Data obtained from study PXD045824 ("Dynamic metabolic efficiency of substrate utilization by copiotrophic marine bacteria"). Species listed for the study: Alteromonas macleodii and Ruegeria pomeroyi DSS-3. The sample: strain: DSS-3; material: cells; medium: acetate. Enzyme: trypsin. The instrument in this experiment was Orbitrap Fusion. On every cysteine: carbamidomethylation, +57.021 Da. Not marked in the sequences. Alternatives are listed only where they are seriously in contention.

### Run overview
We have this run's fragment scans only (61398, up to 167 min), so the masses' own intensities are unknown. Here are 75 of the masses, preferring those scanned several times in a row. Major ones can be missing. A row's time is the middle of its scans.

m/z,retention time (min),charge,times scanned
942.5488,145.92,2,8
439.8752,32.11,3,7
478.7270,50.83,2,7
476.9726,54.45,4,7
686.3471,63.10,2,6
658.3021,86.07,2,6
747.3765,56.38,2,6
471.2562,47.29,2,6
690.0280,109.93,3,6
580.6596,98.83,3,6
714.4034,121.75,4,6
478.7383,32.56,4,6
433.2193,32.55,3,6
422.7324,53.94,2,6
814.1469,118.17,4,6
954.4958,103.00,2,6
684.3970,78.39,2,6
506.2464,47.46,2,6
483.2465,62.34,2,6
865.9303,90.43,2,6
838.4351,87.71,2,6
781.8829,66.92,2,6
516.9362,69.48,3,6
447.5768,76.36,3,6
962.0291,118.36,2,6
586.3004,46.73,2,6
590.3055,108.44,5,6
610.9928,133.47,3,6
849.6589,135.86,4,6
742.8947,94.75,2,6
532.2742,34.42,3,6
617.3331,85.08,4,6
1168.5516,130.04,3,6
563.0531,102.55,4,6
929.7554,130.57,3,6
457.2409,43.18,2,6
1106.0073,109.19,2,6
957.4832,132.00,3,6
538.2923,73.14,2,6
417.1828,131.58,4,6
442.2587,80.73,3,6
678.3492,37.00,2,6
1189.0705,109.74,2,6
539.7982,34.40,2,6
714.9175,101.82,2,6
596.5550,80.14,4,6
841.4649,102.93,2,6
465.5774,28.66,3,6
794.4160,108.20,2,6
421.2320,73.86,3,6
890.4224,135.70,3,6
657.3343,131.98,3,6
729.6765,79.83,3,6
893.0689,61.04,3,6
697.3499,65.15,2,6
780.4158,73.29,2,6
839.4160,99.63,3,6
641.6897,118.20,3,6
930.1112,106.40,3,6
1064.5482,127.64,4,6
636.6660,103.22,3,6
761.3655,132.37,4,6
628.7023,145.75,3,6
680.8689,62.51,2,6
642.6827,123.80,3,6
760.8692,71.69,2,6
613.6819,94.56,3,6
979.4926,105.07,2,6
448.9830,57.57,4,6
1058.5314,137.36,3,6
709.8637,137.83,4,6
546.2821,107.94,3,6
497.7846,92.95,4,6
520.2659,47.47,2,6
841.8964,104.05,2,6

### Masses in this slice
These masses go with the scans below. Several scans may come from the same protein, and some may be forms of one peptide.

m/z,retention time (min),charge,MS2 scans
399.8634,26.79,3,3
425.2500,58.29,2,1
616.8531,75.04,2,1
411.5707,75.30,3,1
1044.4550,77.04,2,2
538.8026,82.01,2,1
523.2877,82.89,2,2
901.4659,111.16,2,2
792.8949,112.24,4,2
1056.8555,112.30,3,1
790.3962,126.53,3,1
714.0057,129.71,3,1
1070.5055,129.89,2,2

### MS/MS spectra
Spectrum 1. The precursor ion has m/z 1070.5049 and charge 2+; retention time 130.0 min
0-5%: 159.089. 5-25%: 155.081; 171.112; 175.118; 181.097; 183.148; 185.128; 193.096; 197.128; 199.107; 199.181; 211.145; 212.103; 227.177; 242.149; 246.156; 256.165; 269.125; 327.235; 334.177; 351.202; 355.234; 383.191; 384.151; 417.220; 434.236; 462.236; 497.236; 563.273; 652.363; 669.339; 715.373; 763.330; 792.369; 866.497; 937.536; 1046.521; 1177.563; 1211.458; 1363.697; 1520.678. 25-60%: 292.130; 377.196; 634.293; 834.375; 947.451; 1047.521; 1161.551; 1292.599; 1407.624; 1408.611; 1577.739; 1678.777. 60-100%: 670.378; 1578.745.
Possible sequences: {"LGYQTGLDMDVIAEAADMAR": "99%"}
From: hydroxymethylglutaryl-CoA lyase (mvaB, Q5LPR1)
Fragment assignments: 175.118 y1 +R, 246.156 y2 +A, 377.196 y3 +M, 634.293 y6 +AAD, 763.330 y7 +E, 834.375 y8 +A, 947.451 y9 +I, 1046.521 y10 +V, 1161.551 y11 +D, 1292.599 y12 +M, 1407.624 y13 +D, 1678.777 y16 +TGL, 171.112 b2 +LG, 334.177 b3 +Y, 462.236 b4 +Q, 563.273 b5 +T, 1577.739 b15, 715.373 b7-H2O, 434.236 a4, 185.128 internal-IA, 292.130 internal-YQ, 1578.745 b15 13C

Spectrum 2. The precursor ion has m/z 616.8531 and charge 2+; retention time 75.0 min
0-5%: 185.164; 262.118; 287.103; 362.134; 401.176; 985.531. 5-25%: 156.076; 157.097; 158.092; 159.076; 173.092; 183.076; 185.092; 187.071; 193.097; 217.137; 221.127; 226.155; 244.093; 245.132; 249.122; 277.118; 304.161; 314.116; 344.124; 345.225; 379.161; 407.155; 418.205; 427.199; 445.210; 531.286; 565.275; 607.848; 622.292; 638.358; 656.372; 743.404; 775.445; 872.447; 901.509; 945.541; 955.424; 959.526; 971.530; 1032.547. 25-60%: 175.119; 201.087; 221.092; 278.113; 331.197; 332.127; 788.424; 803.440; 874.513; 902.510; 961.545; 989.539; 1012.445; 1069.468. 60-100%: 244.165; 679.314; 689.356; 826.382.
Possible sequences: {"RIEVASFVSPK": "90%"}
From: hydroxymethylglutaryl-CoA lyase (mvaB, Q5LPR1)
Fragment assignments: 244.165 y2 +PK, 331.197 y3 +S, 656.372 b6, 803.440 b7 +F, 902.510 b8 +V, 989.539 b9 +S, 226.155 y2-H2O, 638.358 b6-H2O, 971.530 b9-H2O, 775.445 a7, 874.513 a8, 961.545 a9, 607.848 precursor-H2O^2
Apparently also in the isolation window: YGGEFGGFNER/2 at m/z 616.77, with 175.119 y1, 221.092 b2, 278.113 b3, 304.161 y2, 407.155 b4, 418.205 y3, 565.275 y4, 622.292 y5, 679.314 y6, 826.382 y7, 955.424 y8, 1012.445 y9, 1069.468 y10

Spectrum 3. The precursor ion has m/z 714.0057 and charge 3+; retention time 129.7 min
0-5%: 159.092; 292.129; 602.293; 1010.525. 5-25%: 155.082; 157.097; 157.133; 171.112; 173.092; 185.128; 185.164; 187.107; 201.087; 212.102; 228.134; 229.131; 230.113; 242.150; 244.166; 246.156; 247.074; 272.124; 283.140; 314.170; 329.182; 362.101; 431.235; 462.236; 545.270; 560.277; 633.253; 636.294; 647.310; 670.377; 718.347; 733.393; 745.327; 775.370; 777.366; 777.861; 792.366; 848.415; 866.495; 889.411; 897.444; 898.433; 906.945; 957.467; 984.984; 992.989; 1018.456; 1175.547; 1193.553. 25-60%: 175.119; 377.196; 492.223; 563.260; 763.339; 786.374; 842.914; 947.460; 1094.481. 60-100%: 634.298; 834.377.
Same neutral mass as scan 1, in a different charge state and at about the same time. The peaks in common include scan 1's b4, y1, y2, y3, y6, y7, y8 and y9.
Possible sequences: {"LGYQTGLDMDVIAEAADMAR": "99%"}
From: hydroxymethylglutaryl-CoA lyase (mvaB, Q5LPR1)
Fragment assignments: 175.119 y1 +R, 246.156 y2 +A, 377.196 y3 +M, 492.223 y4 +D, 563.260 y5 +A, 634.298 y6 +A, 763.339 y7 +E, 834.377 y8 +A, 947.460 y9 +I, 171.112 b2 +LG, 462.236 b4 +YQ, 733.393 b7 +TGL, 848.415 b8 +D, 1094.481 b10 +MD, 1193.553 b11 +V, 229.131 y2-NH3, 745.327 y7-H2O, 545.270 b5-H2O, 602.293 b6-H2O, 1175.547 b11-H2O, 157.133 internal-IA-CO, 173.092 internal-AE-CO, 185.128 internal-IA, 201.087 internal-AE, 212.102 internal-QT-H2O, 230.113 internal-QT, 247.074 internal-DM, 272.124 internal-AEA, 292.129 internal-YQ, 314.170 internal-IAE, 362.101 internal-DMD

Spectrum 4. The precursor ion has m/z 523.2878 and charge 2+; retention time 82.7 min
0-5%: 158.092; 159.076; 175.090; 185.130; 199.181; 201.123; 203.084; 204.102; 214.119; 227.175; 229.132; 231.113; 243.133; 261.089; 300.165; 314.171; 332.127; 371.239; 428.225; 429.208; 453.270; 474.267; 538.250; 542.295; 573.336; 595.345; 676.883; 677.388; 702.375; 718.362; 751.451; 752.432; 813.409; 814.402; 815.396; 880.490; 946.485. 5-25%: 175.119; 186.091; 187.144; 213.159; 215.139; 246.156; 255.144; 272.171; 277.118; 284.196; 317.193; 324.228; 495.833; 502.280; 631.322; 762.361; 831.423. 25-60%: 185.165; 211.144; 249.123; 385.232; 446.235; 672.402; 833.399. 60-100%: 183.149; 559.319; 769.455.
Possible sequences: {"FEPILEAAR": "99%"}
From: hydroxymethylglutaryl-CoA lyase (mvaB, Q5LPR1)
Fragment assignments: 175.119 y1 +R, 246.156 y2 +A, 317.193 y3 +A, 446.235 y4 +E, 559.319 y5 +L, 672.402 y6 +I, 769.455 y7 +P, 385.232 y7^2, 277.118 b2 +FE, 158.092 y1-NH3, 229.132 y2-NH3, 300.165 y3-NH3, 428.225 y4-H2O, 429.208 y4-NH3, 542.295 y5-NH3, 751.451 y7-H2O, 752.432 y7-NH3, 880.490 y8-H2O, 249.123 a2, 183.149 internal-PI-CO, 199.181 internal-IL-CO, 211.144 internal-PI, 227.175 internal-IL, 243.133 internal-LE, 314.171 internal-LEA, 324.228 internal-PIL, 453.270 internal-EPIL, 595.345 internal-PILEAA
Apparently also in the isolation window: TLEEVLDAR/2 at m/z 523.28, with 215.139 b2, 474.267 y4, 573.336 y5, 702.375 y6, 831.423 y7

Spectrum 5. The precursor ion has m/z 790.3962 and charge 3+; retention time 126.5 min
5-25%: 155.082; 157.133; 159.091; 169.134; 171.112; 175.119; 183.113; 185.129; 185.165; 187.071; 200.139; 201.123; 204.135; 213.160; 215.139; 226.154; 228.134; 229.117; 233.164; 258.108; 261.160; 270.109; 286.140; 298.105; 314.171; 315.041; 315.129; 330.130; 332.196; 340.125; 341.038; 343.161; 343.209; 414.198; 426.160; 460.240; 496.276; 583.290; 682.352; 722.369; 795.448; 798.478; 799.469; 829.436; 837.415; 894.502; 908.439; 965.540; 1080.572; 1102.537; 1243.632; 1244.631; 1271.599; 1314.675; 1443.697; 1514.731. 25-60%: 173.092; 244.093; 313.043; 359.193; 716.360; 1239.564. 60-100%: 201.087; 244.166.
Possible sequences: {"LFALGCYEISLGDTIGQATPDK": "90%"}
From: hydroxymethylglutaryl-CoA lyase (mvaB, Q5LPR1)
Fragment assignments: 359.193 y3 +PDK, 460.240 y4 +T, 716.360 y7 +GQA, 829.436 y8 +I, 1102.537 y11 +GDT, 261.160 b2 +LF, 332.196 b3 +A, 233.164 a2

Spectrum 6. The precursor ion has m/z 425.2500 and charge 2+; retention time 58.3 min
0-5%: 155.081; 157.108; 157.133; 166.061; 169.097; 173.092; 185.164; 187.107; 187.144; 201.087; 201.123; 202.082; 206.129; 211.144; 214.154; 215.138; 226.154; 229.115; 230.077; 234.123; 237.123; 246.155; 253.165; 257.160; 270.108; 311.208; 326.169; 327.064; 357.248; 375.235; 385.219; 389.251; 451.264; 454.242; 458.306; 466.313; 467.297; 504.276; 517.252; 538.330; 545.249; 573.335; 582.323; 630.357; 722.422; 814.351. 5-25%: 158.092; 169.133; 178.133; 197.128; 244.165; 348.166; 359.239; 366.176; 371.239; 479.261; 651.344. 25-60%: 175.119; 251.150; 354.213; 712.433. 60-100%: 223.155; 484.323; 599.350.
Possible sequences: {"HIDLPVR": "99%"}
From: hydroxymethylglutaryl-CoA lyase (mvaB, Q5LPR1)
Fragment assignments: 175.119 y1 +R, 371.239 y3 +PV, 484.323 y4 +L, 599.350 y5 +D, 712.433 y6 +I, 251.150 b2 +HI, 366.176 b3 +D, 479.261 b4 +L, 157.108 y1-H2O, 158.092 y1-NH3, 257.160 y2-NH3, 354.213 y3-NH3, 466.313 y4-H2O, 467.297 y4-NH3, 582.323 y5-NH3, 348.166 b3-H2O, 223.155 a2, 451.264 a4, 169.133 internal-PV-CO, 197.128 internal-PV, 211.144 internal-LP, 326.169 internal-DLP
Apparently also in the isolation window: LRDCPGDVLAR/3 at m/z 424.56, with 246.155 y2, 359.239 y3, 385.219 b3, 458.306 y4, 545.249 b4, 573.335 y5, 630.357 y6, 814.351 b7

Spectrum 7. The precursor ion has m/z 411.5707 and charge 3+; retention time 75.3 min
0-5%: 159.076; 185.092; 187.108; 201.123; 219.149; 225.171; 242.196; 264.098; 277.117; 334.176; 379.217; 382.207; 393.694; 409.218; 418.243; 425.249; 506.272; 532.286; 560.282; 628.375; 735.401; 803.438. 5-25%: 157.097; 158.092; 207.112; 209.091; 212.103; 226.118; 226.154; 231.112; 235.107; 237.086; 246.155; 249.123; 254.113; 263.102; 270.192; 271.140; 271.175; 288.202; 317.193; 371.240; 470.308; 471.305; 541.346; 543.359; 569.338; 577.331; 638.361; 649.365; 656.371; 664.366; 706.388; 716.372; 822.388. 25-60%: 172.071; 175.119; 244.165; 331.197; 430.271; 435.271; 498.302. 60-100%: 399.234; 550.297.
The same neutral mass as scan 2, in a different charge state and at about the same time. Shared peaks include scan 2's b6, b7, y2 and y3.
Possible sequences: {"RIEVASFVSPK": "99%"}
From: hydroxymethylglutaryl-CoA lyase (mvaB, Q5LPR1)
Fragment assignments: 244.165 y2 +PK, 331.197 y3 +S, 577.331 y5 +FV, 664.366 y6 +S, 735.401 y7 +A, 270.192 b2 +RI, 399.234 b3 +E, 498.302 b4 +V, 569.338 b5 +A, 656.371 b6 +S, 803.438 b7 +F, 226.154 y2-H2O, 157.097 y3-H2O^2, 382.207 b3-NH3, 638.361 b6-H2O, 242.196 a2, 371.240 a3, 470.308 a4, 541.346 a5, 628.375 a6, 334.176 internal-SFV
Apparently also in the isolation window: NGVDFLR/2 at m/z 410.72, with 172.071 b2, 175.119 y1, 271.140 b3, 288.202 y2, 435.271 y3, 550.297 y4, 649.365 y5, 706.388 y6

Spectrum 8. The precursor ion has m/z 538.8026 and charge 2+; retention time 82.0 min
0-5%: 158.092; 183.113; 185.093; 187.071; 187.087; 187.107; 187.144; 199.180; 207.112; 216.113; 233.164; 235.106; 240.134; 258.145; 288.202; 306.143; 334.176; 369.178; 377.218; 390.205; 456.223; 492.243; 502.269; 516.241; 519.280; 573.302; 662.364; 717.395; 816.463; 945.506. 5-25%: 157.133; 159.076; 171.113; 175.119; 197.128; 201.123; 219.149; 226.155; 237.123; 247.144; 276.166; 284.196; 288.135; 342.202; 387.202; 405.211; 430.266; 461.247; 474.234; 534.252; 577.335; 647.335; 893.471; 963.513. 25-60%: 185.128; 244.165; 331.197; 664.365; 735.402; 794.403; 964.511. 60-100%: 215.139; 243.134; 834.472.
Compared with scan 7, this peptide measures about 156.10 Da lighter. The peaks in common include scan 7's y2, y3, y5, y6 and y7. Moved by the same mass: scan 7's b3 to 243.134 (b2 here), b4 to 342.202 (b3 here), b7 to 647.335 (b6 here).
Possible sequences: {"IEVASFVSPK": "99%"}
From: hydroxymethylglutaryl-CoA lyase (mvaB, Q5LPR1)
Fragment assignments: 244.165 y2 +PK, 331.197 y3 +S, 430.266 y4 +V, 577.335 y5 +F, 664.365 y6 +S, 735.402 y7 +A, 834.472 y8 +V, 963.513 y9 +E, 243.134 b2 +IE, 342.202 b3 +V, 647.335 b6 +ASF, 226.155 y2-H2O, 717.395 y7-H2O, 816.463 y8-H2O, 945.506 y9-H2O, 215.139 a2, 159.076 internal-AS, 171.113 internal-VA, 185.093 internal-SP, 187.107 internal-VS, 207.112 internal-SF-CO, 219.149 internal-FV-CO, 235.106 internal-SF, 240.134 internal-VAS-H2O, 247.144 internal-FV, 258.145 internal-VAS, 288.135 internal-ASF-H2O, 306.143 internal-ASF, 334.176 internal-SFV
Apparently also in the isolation window: IAVFIEETR/2 at m/z 539.30, with 175.119 y1, 185.128 b2, 276.166 y2, 284.196 b3, 405.211 y3, 534.252 y4, 794.403 y6, 893.471 y7, 964.511 y8

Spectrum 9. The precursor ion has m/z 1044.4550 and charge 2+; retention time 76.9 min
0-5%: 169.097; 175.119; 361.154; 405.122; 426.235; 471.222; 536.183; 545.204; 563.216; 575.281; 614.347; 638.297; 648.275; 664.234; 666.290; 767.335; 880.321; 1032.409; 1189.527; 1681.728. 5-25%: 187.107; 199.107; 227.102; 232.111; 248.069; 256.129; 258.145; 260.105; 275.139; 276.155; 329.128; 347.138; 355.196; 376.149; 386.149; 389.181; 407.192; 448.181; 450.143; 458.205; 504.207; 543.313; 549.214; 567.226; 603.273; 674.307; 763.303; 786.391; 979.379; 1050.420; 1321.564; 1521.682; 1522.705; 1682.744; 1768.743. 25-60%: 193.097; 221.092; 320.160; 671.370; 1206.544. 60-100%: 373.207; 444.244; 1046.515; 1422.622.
Possible sequences: {"GYVSCVTDCPYDGAVAPEK": "99%"}
From: hydroxymethylglutaryl-CoA lyase (mvaB, Q5LPR1)
Fragment assignments: 276.155 y2 +EK, 373.207 y3 +P, 444.244 y4 +A, 543.313 y5 +V, 614.347 y6 +A, 671.370 y7 +G, 786.391 y8 +D, 1046.515 y10 +PY, 1206.544 y11 +C, 1321.564 y12 +D, 1422.622 y13 +T, 1521.682 y14 +V, 1681.728 y15 +C, 1768.743 y16 +S, 221.092 b2 +GY, 320.160 b3 +V, 407.192 b4 +S, 567.226 b5 +C, 666.290 b6 +V, 767.335 b7 +T, 258.145 y2-H2O, 355.196 y3-H2O, 426.235 y4-H2O, 1189.527 y11-NH3, 389.181 b4-H2O, 549.214 b5-H2O, 648.275 b6-H2O, 193.097 a2, 638.297 a6, 169.097 internal-AP, 187.107 internal-VS, 199.107 internal-PE-CO, 227.102 internal-PE, 232.111 internal-CV-CO, 248.069 internal-SC, 260.105 internal-CV, 329.128 internal-VSC-H2O, 347.138 internal-VSC, 361.154 internal-CVT, 376.149 internal-PYD, 504.207 internal-PYDGA, 536.183 internal-DCPY, 603.273 internal-PYDGAV, 1682.744 y15 13C

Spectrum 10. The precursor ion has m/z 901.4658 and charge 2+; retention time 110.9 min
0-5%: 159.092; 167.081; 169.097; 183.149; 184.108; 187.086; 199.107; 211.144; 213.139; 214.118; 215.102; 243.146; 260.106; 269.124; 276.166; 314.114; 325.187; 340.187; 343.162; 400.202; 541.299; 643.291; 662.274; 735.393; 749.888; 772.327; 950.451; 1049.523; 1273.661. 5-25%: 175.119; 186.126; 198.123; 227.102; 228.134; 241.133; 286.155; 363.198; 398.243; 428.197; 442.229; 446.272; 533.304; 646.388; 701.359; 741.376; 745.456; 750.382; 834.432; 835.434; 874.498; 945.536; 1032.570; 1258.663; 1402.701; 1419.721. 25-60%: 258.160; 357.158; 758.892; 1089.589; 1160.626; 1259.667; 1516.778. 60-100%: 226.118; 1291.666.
Possible sequences: {"WVPQMAGSAEVLSGITR": "99%"}
From: hydroxymethylglutaryl-CoA lyase (mvaB, Q5LPR1)
Fragment assignments: 175.119 y1 +R, 276.166 y2 +T, 446.272 y4 +GI, 533.304 y5 +S, 646.388 y6 +L, 745.456 y7 +V, 874.498 y8 +E, 945.536 y9 +A, 1032.570 y10 +S, 1089.589 y11 +G, 1160.626 y12 +A, 1291.666 y13 +M, 1419.721 y14 +Q, 1516.778 y15 +P, 758.892 y15^2, 286.155 b2 +WV, 1273.661 y13-H2O, 1402.701 y14-NH3, 701.359 y14-H2O^2, 749.888 y15-H2O^2, 750.382 y15-NH3^2, 258.160 a2, 198.123 internal-PQ-CO, 226.118 internal-PQ, 260.106 internal-QM, 325.187 internal-VPQ, 357.158 internal-PQM, 428.197 internal-PQMA, 159.092 imm W
Apparently also in the isolation window: VDINVPIVDGVVTDSTR/2 at m/z 899.98, with 215.102 b2, 363.198 y3, 442.229 b4, 541.299 b5, 834.432 y8, 1258.663 y12

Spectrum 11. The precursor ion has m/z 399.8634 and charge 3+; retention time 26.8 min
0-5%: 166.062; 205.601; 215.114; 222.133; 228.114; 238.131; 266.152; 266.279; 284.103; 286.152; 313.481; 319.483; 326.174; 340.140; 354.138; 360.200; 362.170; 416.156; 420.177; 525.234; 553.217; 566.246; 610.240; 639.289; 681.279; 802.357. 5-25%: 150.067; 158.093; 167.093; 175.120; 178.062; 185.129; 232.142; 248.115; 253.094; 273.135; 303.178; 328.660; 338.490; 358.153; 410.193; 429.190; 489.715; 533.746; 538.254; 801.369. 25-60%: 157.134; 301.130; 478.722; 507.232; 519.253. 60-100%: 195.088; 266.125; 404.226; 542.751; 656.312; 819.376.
Possible sequences: {"LAGHYHDTAGR": "99%"}
From: hydroxymethylglutaryl-CoA lyase (mvaB, Q5LPR1)
Fragment assignments: 175.120 y1 +R, 232.142 y2 +G, 303.178 y3 +A, 404.226 y4 +T, 519.253 y5 +D, 656.312 y6 +H, 328.660 y6^2, 819.376 y7 +Y, 410.193 y7^2, 478.722 y8^2 +H, 319.483 y8^3, 507.232 y9^2 +G, 338.490 y9^3, 542.751 y10^2 +A, 362.170 y10^3, 185.129 b2 +LA, 158.093 y1-NH3, 215.114 y2-NH3, 286.152 y3-NH3, 639.289 y6-NH3, 801.369 y7-H2O, 802.357 y7-NH3, 533.746 y10-H2O^2, 157.134 a2, 167.093 internal-GH-CO, 195.088 internal-GH, 253.094 internal-HD, 266.125 internal-AGH, 273.135 internal-HY-CO, 301.130 internal-HY, 358.153 internal-GHY, 416.156 internal-YHD, 429.190 internal-AGHY, 553.217 internal-HYHD

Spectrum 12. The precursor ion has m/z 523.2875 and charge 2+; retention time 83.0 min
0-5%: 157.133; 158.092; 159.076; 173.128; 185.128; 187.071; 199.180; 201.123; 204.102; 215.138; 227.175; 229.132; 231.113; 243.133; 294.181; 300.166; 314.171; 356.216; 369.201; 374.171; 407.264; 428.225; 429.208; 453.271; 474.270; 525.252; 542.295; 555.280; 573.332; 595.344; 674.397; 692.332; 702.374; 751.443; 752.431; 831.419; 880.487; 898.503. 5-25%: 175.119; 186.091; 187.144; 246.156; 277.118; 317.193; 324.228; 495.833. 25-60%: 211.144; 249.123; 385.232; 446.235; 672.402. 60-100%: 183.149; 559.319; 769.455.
The same precursor as scan 4 and at about the same time. The peaks in common include that scan's y1, y2, y3, y4, y5, y6, y7 and y7^2.
Possible sequences: {"FEPILEAAR": "99%"}
From: hydroxymethylglutaryl-CoA lyase (mvaB, Q5LPR1)
Fragment assignments: 175.119 y1 +R, 246.156 y2 +A, 317.193 y3 +A, 446.235 y4 +E, 559.319 y5 +L, 672.402 y6 +I, 769.455 y7 +P, 385.232 y7^2, 898.503 y8 +E, 277.118 b2 +FE, 374.171 b3 +P, 158.092 y1-NH3, 229.132 y2-NH3, 300.166 y3-NH3, 428.225 y4-H2O, 429.208 y4-NH3, 542.295 y5-NH3, 751.443 y7-H2O, 752.431 y7-NH3, 880.487 y8-H2O, 249.123 a2, 183.149 internal-PI-CO, 199.180 internal-IL-CO, 211.144 internal-PI, 215.138 internal-LE-CO, 227.175 internal-IL, 243.133 internal-LE, 314.171 internal-LEA, 324.228 internal-PIL, 356.216 internal-ILE, 453.271 internal-EPIL, 595.344 internal-PILEAA

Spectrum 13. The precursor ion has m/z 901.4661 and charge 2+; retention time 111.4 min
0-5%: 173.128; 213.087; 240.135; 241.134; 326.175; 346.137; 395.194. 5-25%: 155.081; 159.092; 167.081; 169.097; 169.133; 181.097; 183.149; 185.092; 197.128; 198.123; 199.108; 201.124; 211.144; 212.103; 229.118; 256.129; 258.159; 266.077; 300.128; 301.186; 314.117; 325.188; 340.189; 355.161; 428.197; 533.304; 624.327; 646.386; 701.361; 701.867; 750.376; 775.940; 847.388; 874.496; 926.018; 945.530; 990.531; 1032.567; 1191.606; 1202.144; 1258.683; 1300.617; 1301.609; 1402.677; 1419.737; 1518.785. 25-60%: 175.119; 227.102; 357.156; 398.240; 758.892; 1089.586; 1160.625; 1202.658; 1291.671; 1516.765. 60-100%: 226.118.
Same precursor as scan 10 and at about the same time. Recurring here: scan 10's y9, y10, y11, y12, y13, y14, y15 and y15^2.
Possible sequences: {"WVPQMAGSAEVLSGITR": "99%"}
From: hydroxymethylglutaryl-CoA lyase (mvaB, Q5LPR1)
Fragment assignments: 175.119 y1 +R, 533.304 y5, 646.386 y6 +L, 874.496 y8 +EV, 945.530 y9 +A, 1032.567 y10 +S, 1089.586 y11 +G, 1160.625 y12 +A, 1291.671 y13 +M, 1419.737 y14 +Q, 1516.765 y15 +P, 758.892 y15^2, 701.361 y14-H2O^2, 750.376 y15-NH3^2, 258.159 a2, 325.188 internal-VPQ, 357.156 internal-PQM, 428.197 internal-PQMA, 159.092 imm W, 701.867 y14-H2O^2 13C

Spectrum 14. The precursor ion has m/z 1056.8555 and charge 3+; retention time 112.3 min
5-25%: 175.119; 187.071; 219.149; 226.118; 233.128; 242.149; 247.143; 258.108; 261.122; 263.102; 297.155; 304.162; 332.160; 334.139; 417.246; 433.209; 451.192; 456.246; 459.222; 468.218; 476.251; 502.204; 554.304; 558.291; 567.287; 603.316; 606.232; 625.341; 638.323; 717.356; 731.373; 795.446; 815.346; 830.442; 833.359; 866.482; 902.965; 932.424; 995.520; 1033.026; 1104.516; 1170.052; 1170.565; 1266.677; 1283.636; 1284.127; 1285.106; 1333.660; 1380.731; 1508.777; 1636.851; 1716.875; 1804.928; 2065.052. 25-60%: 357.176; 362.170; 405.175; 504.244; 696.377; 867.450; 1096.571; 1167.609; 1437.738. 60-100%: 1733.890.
Possible sequences: {"VFDAAVGGLGGCPYAPGAAGNVATEAVAAHLER": "99%"}
From: hydroxymethylglutaryl-CoA lyase (mvaB, Q5LPR1)
Fragment assignments: 175.119 y1 +R, 304.162 y2 +E, 417.246 y3 +L, 554.304 y4 +H, 625.341 y5 +A, 696.377 y6 +A, 795.446 y7 +V, 866.482 y8 +A, 995.520 y9 +E, 1096.571 y10 +T, 1167.609 y11 +A, 1266.677 y12 +V, 1380.731 y13 +N, 1437.738 y14 +G, 1508.777 y15 +A, 1636.851 y17 +GA, 1733.890 y18 +P, 867.450 y18^2, 1804.928 y19 +A, 902.965 y19^2, 2065.052 y21 +PY, 1033.026 y21^2, 1170.052 y24^2 +GGC, 1283.636 y27^2 +GGL, 247.143 b2 +VF, 362.170 b3 +D, 433.209 b4 +A, 504.244 b5 +A, 603.316 b6 +V, 717.356 b8 +GG, 830.442 b9 +L, 1104.516 b12 +GGC, 1716.875 y18-NH3, 219.149 a2, 476.251 a5, 187.071 internal-DA, 226.118 internal-APG, 233.128 internal-PY-CO, 242.149 internal-AAV, 258.108 internal-DAA, 261.122 internal-PY, 263.102 internal-FD, 297.155 internal-APGA, 332.160 internal-PYA, 334.139 internal-FDA, 357.176 internal-DAAV, 405.175 internal-FDAA, 468.218 internal-PGAAGN, 1284.127 y27^2 13C

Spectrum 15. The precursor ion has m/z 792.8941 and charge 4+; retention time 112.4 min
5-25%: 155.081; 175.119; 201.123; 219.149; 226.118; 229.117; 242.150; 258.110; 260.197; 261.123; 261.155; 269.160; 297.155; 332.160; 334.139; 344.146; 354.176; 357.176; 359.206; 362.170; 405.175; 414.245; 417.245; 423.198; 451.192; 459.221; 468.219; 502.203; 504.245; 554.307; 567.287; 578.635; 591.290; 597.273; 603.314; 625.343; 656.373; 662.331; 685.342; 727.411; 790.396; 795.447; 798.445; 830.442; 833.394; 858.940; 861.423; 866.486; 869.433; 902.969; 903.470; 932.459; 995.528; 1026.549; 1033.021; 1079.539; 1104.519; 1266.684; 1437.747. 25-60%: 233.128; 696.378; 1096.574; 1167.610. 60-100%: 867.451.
The same neutral mass as scan 14, at another charge and at about the same time. Recurring here: that scan's y9, y10, y11, y12, y14, y18^2, y19^2 and y21^2.
Possible sequences: {"VFDAAVGGLGGCPYAPGAAGNVATEAVAAHLER": "99%"}
From: hydroxymethylglutaryl-CoA lyase (mvaB, Q5LPR1)
Fragment assignments: 175.119 y1 +R, 417.245 y3 +LE, 554.307 y4 +H, 625.343 y5 +A, 696.378 y6 +A, 795.447 y7 +V, 866.486 y8 +A, 995.528 y9 +E, 1096.574 y10 +T, 1167.610 y11 +A, 1266.684 y12 +V, 1437.747 y14 +GN, 867.451 y18^2, 578.635 y18^3, 902.969 y19^2 +A, 1033.021 y21^2 +PY, 362.170 b3 +VFD, 504.245 b5 +AA, 603.314 b6 +V, 830.442 b9 +GGL, 1104.519 b12 +GGC, 1079.539 y10-NH3, 858.940 y18-NH3^2, 219.149 a2, 155.081 internal-PG, 226.118 internal-APG, 233.128 internal-PY-CO, 242.150 internal-AAV, 258.110 internal-DAA, 261.123 internal-PY, 297.155 internal-APGA, 332.160 internal-PYA, 334.139 internal-FDA, 354.176 internal-PGAAG, 357.176 internal-DAAV, 405.175 internal-FDAA, 468.219 internal-PGAAGN, 903.470 y19^2 13C

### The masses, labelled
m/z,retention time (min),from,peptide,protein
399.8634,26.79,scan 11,LAGHYHDTAGR,mvaB
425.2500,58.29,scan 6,HIDLPVR,mvaB
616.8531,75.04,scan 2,RIEVASFVSPK,mvaB
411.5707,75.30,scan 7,RIEVASFVSPK,mvaB
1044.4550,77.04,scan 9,GYVSCVTDCPYDGAVAPEK,mvaB
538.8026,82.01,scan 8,IEVASFVSPK,mvaB
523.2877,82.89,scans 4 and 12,FEPILEAAR,mvaB
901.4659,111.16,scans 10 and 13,WVPQMAGSAEVLSGITR,mvaB
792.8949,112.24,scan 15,VFDAAVGGLGGCPYAPGAAGNVATEAVAAHLER,mvaB
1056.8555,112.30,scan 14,VFDAAVGGLGGCPYAPGAAGNVATEAVAAHLER,mvaB
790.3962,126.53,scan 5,LFALGCYEISLGDTIGQATPDK,mvaB
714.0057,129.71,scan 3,LGYQTGLDMDVIAEAADMAR,mvaB
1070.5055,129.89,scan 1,LGYQTGLDMDVIAEAADMAR,mvaB

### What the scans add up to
- Scans 1, 2, 3, 4, 5, 6, 7, 8, 9, 10, 11, 12, 13, 14 and 15: 10 peptides of hydroxymethylglutaryl-CoA lyase (mvaB, Q5LPR1). These scans cover residues 42-69, 122-156, 164-185, 202-212 and 227-279 of its 284 residues.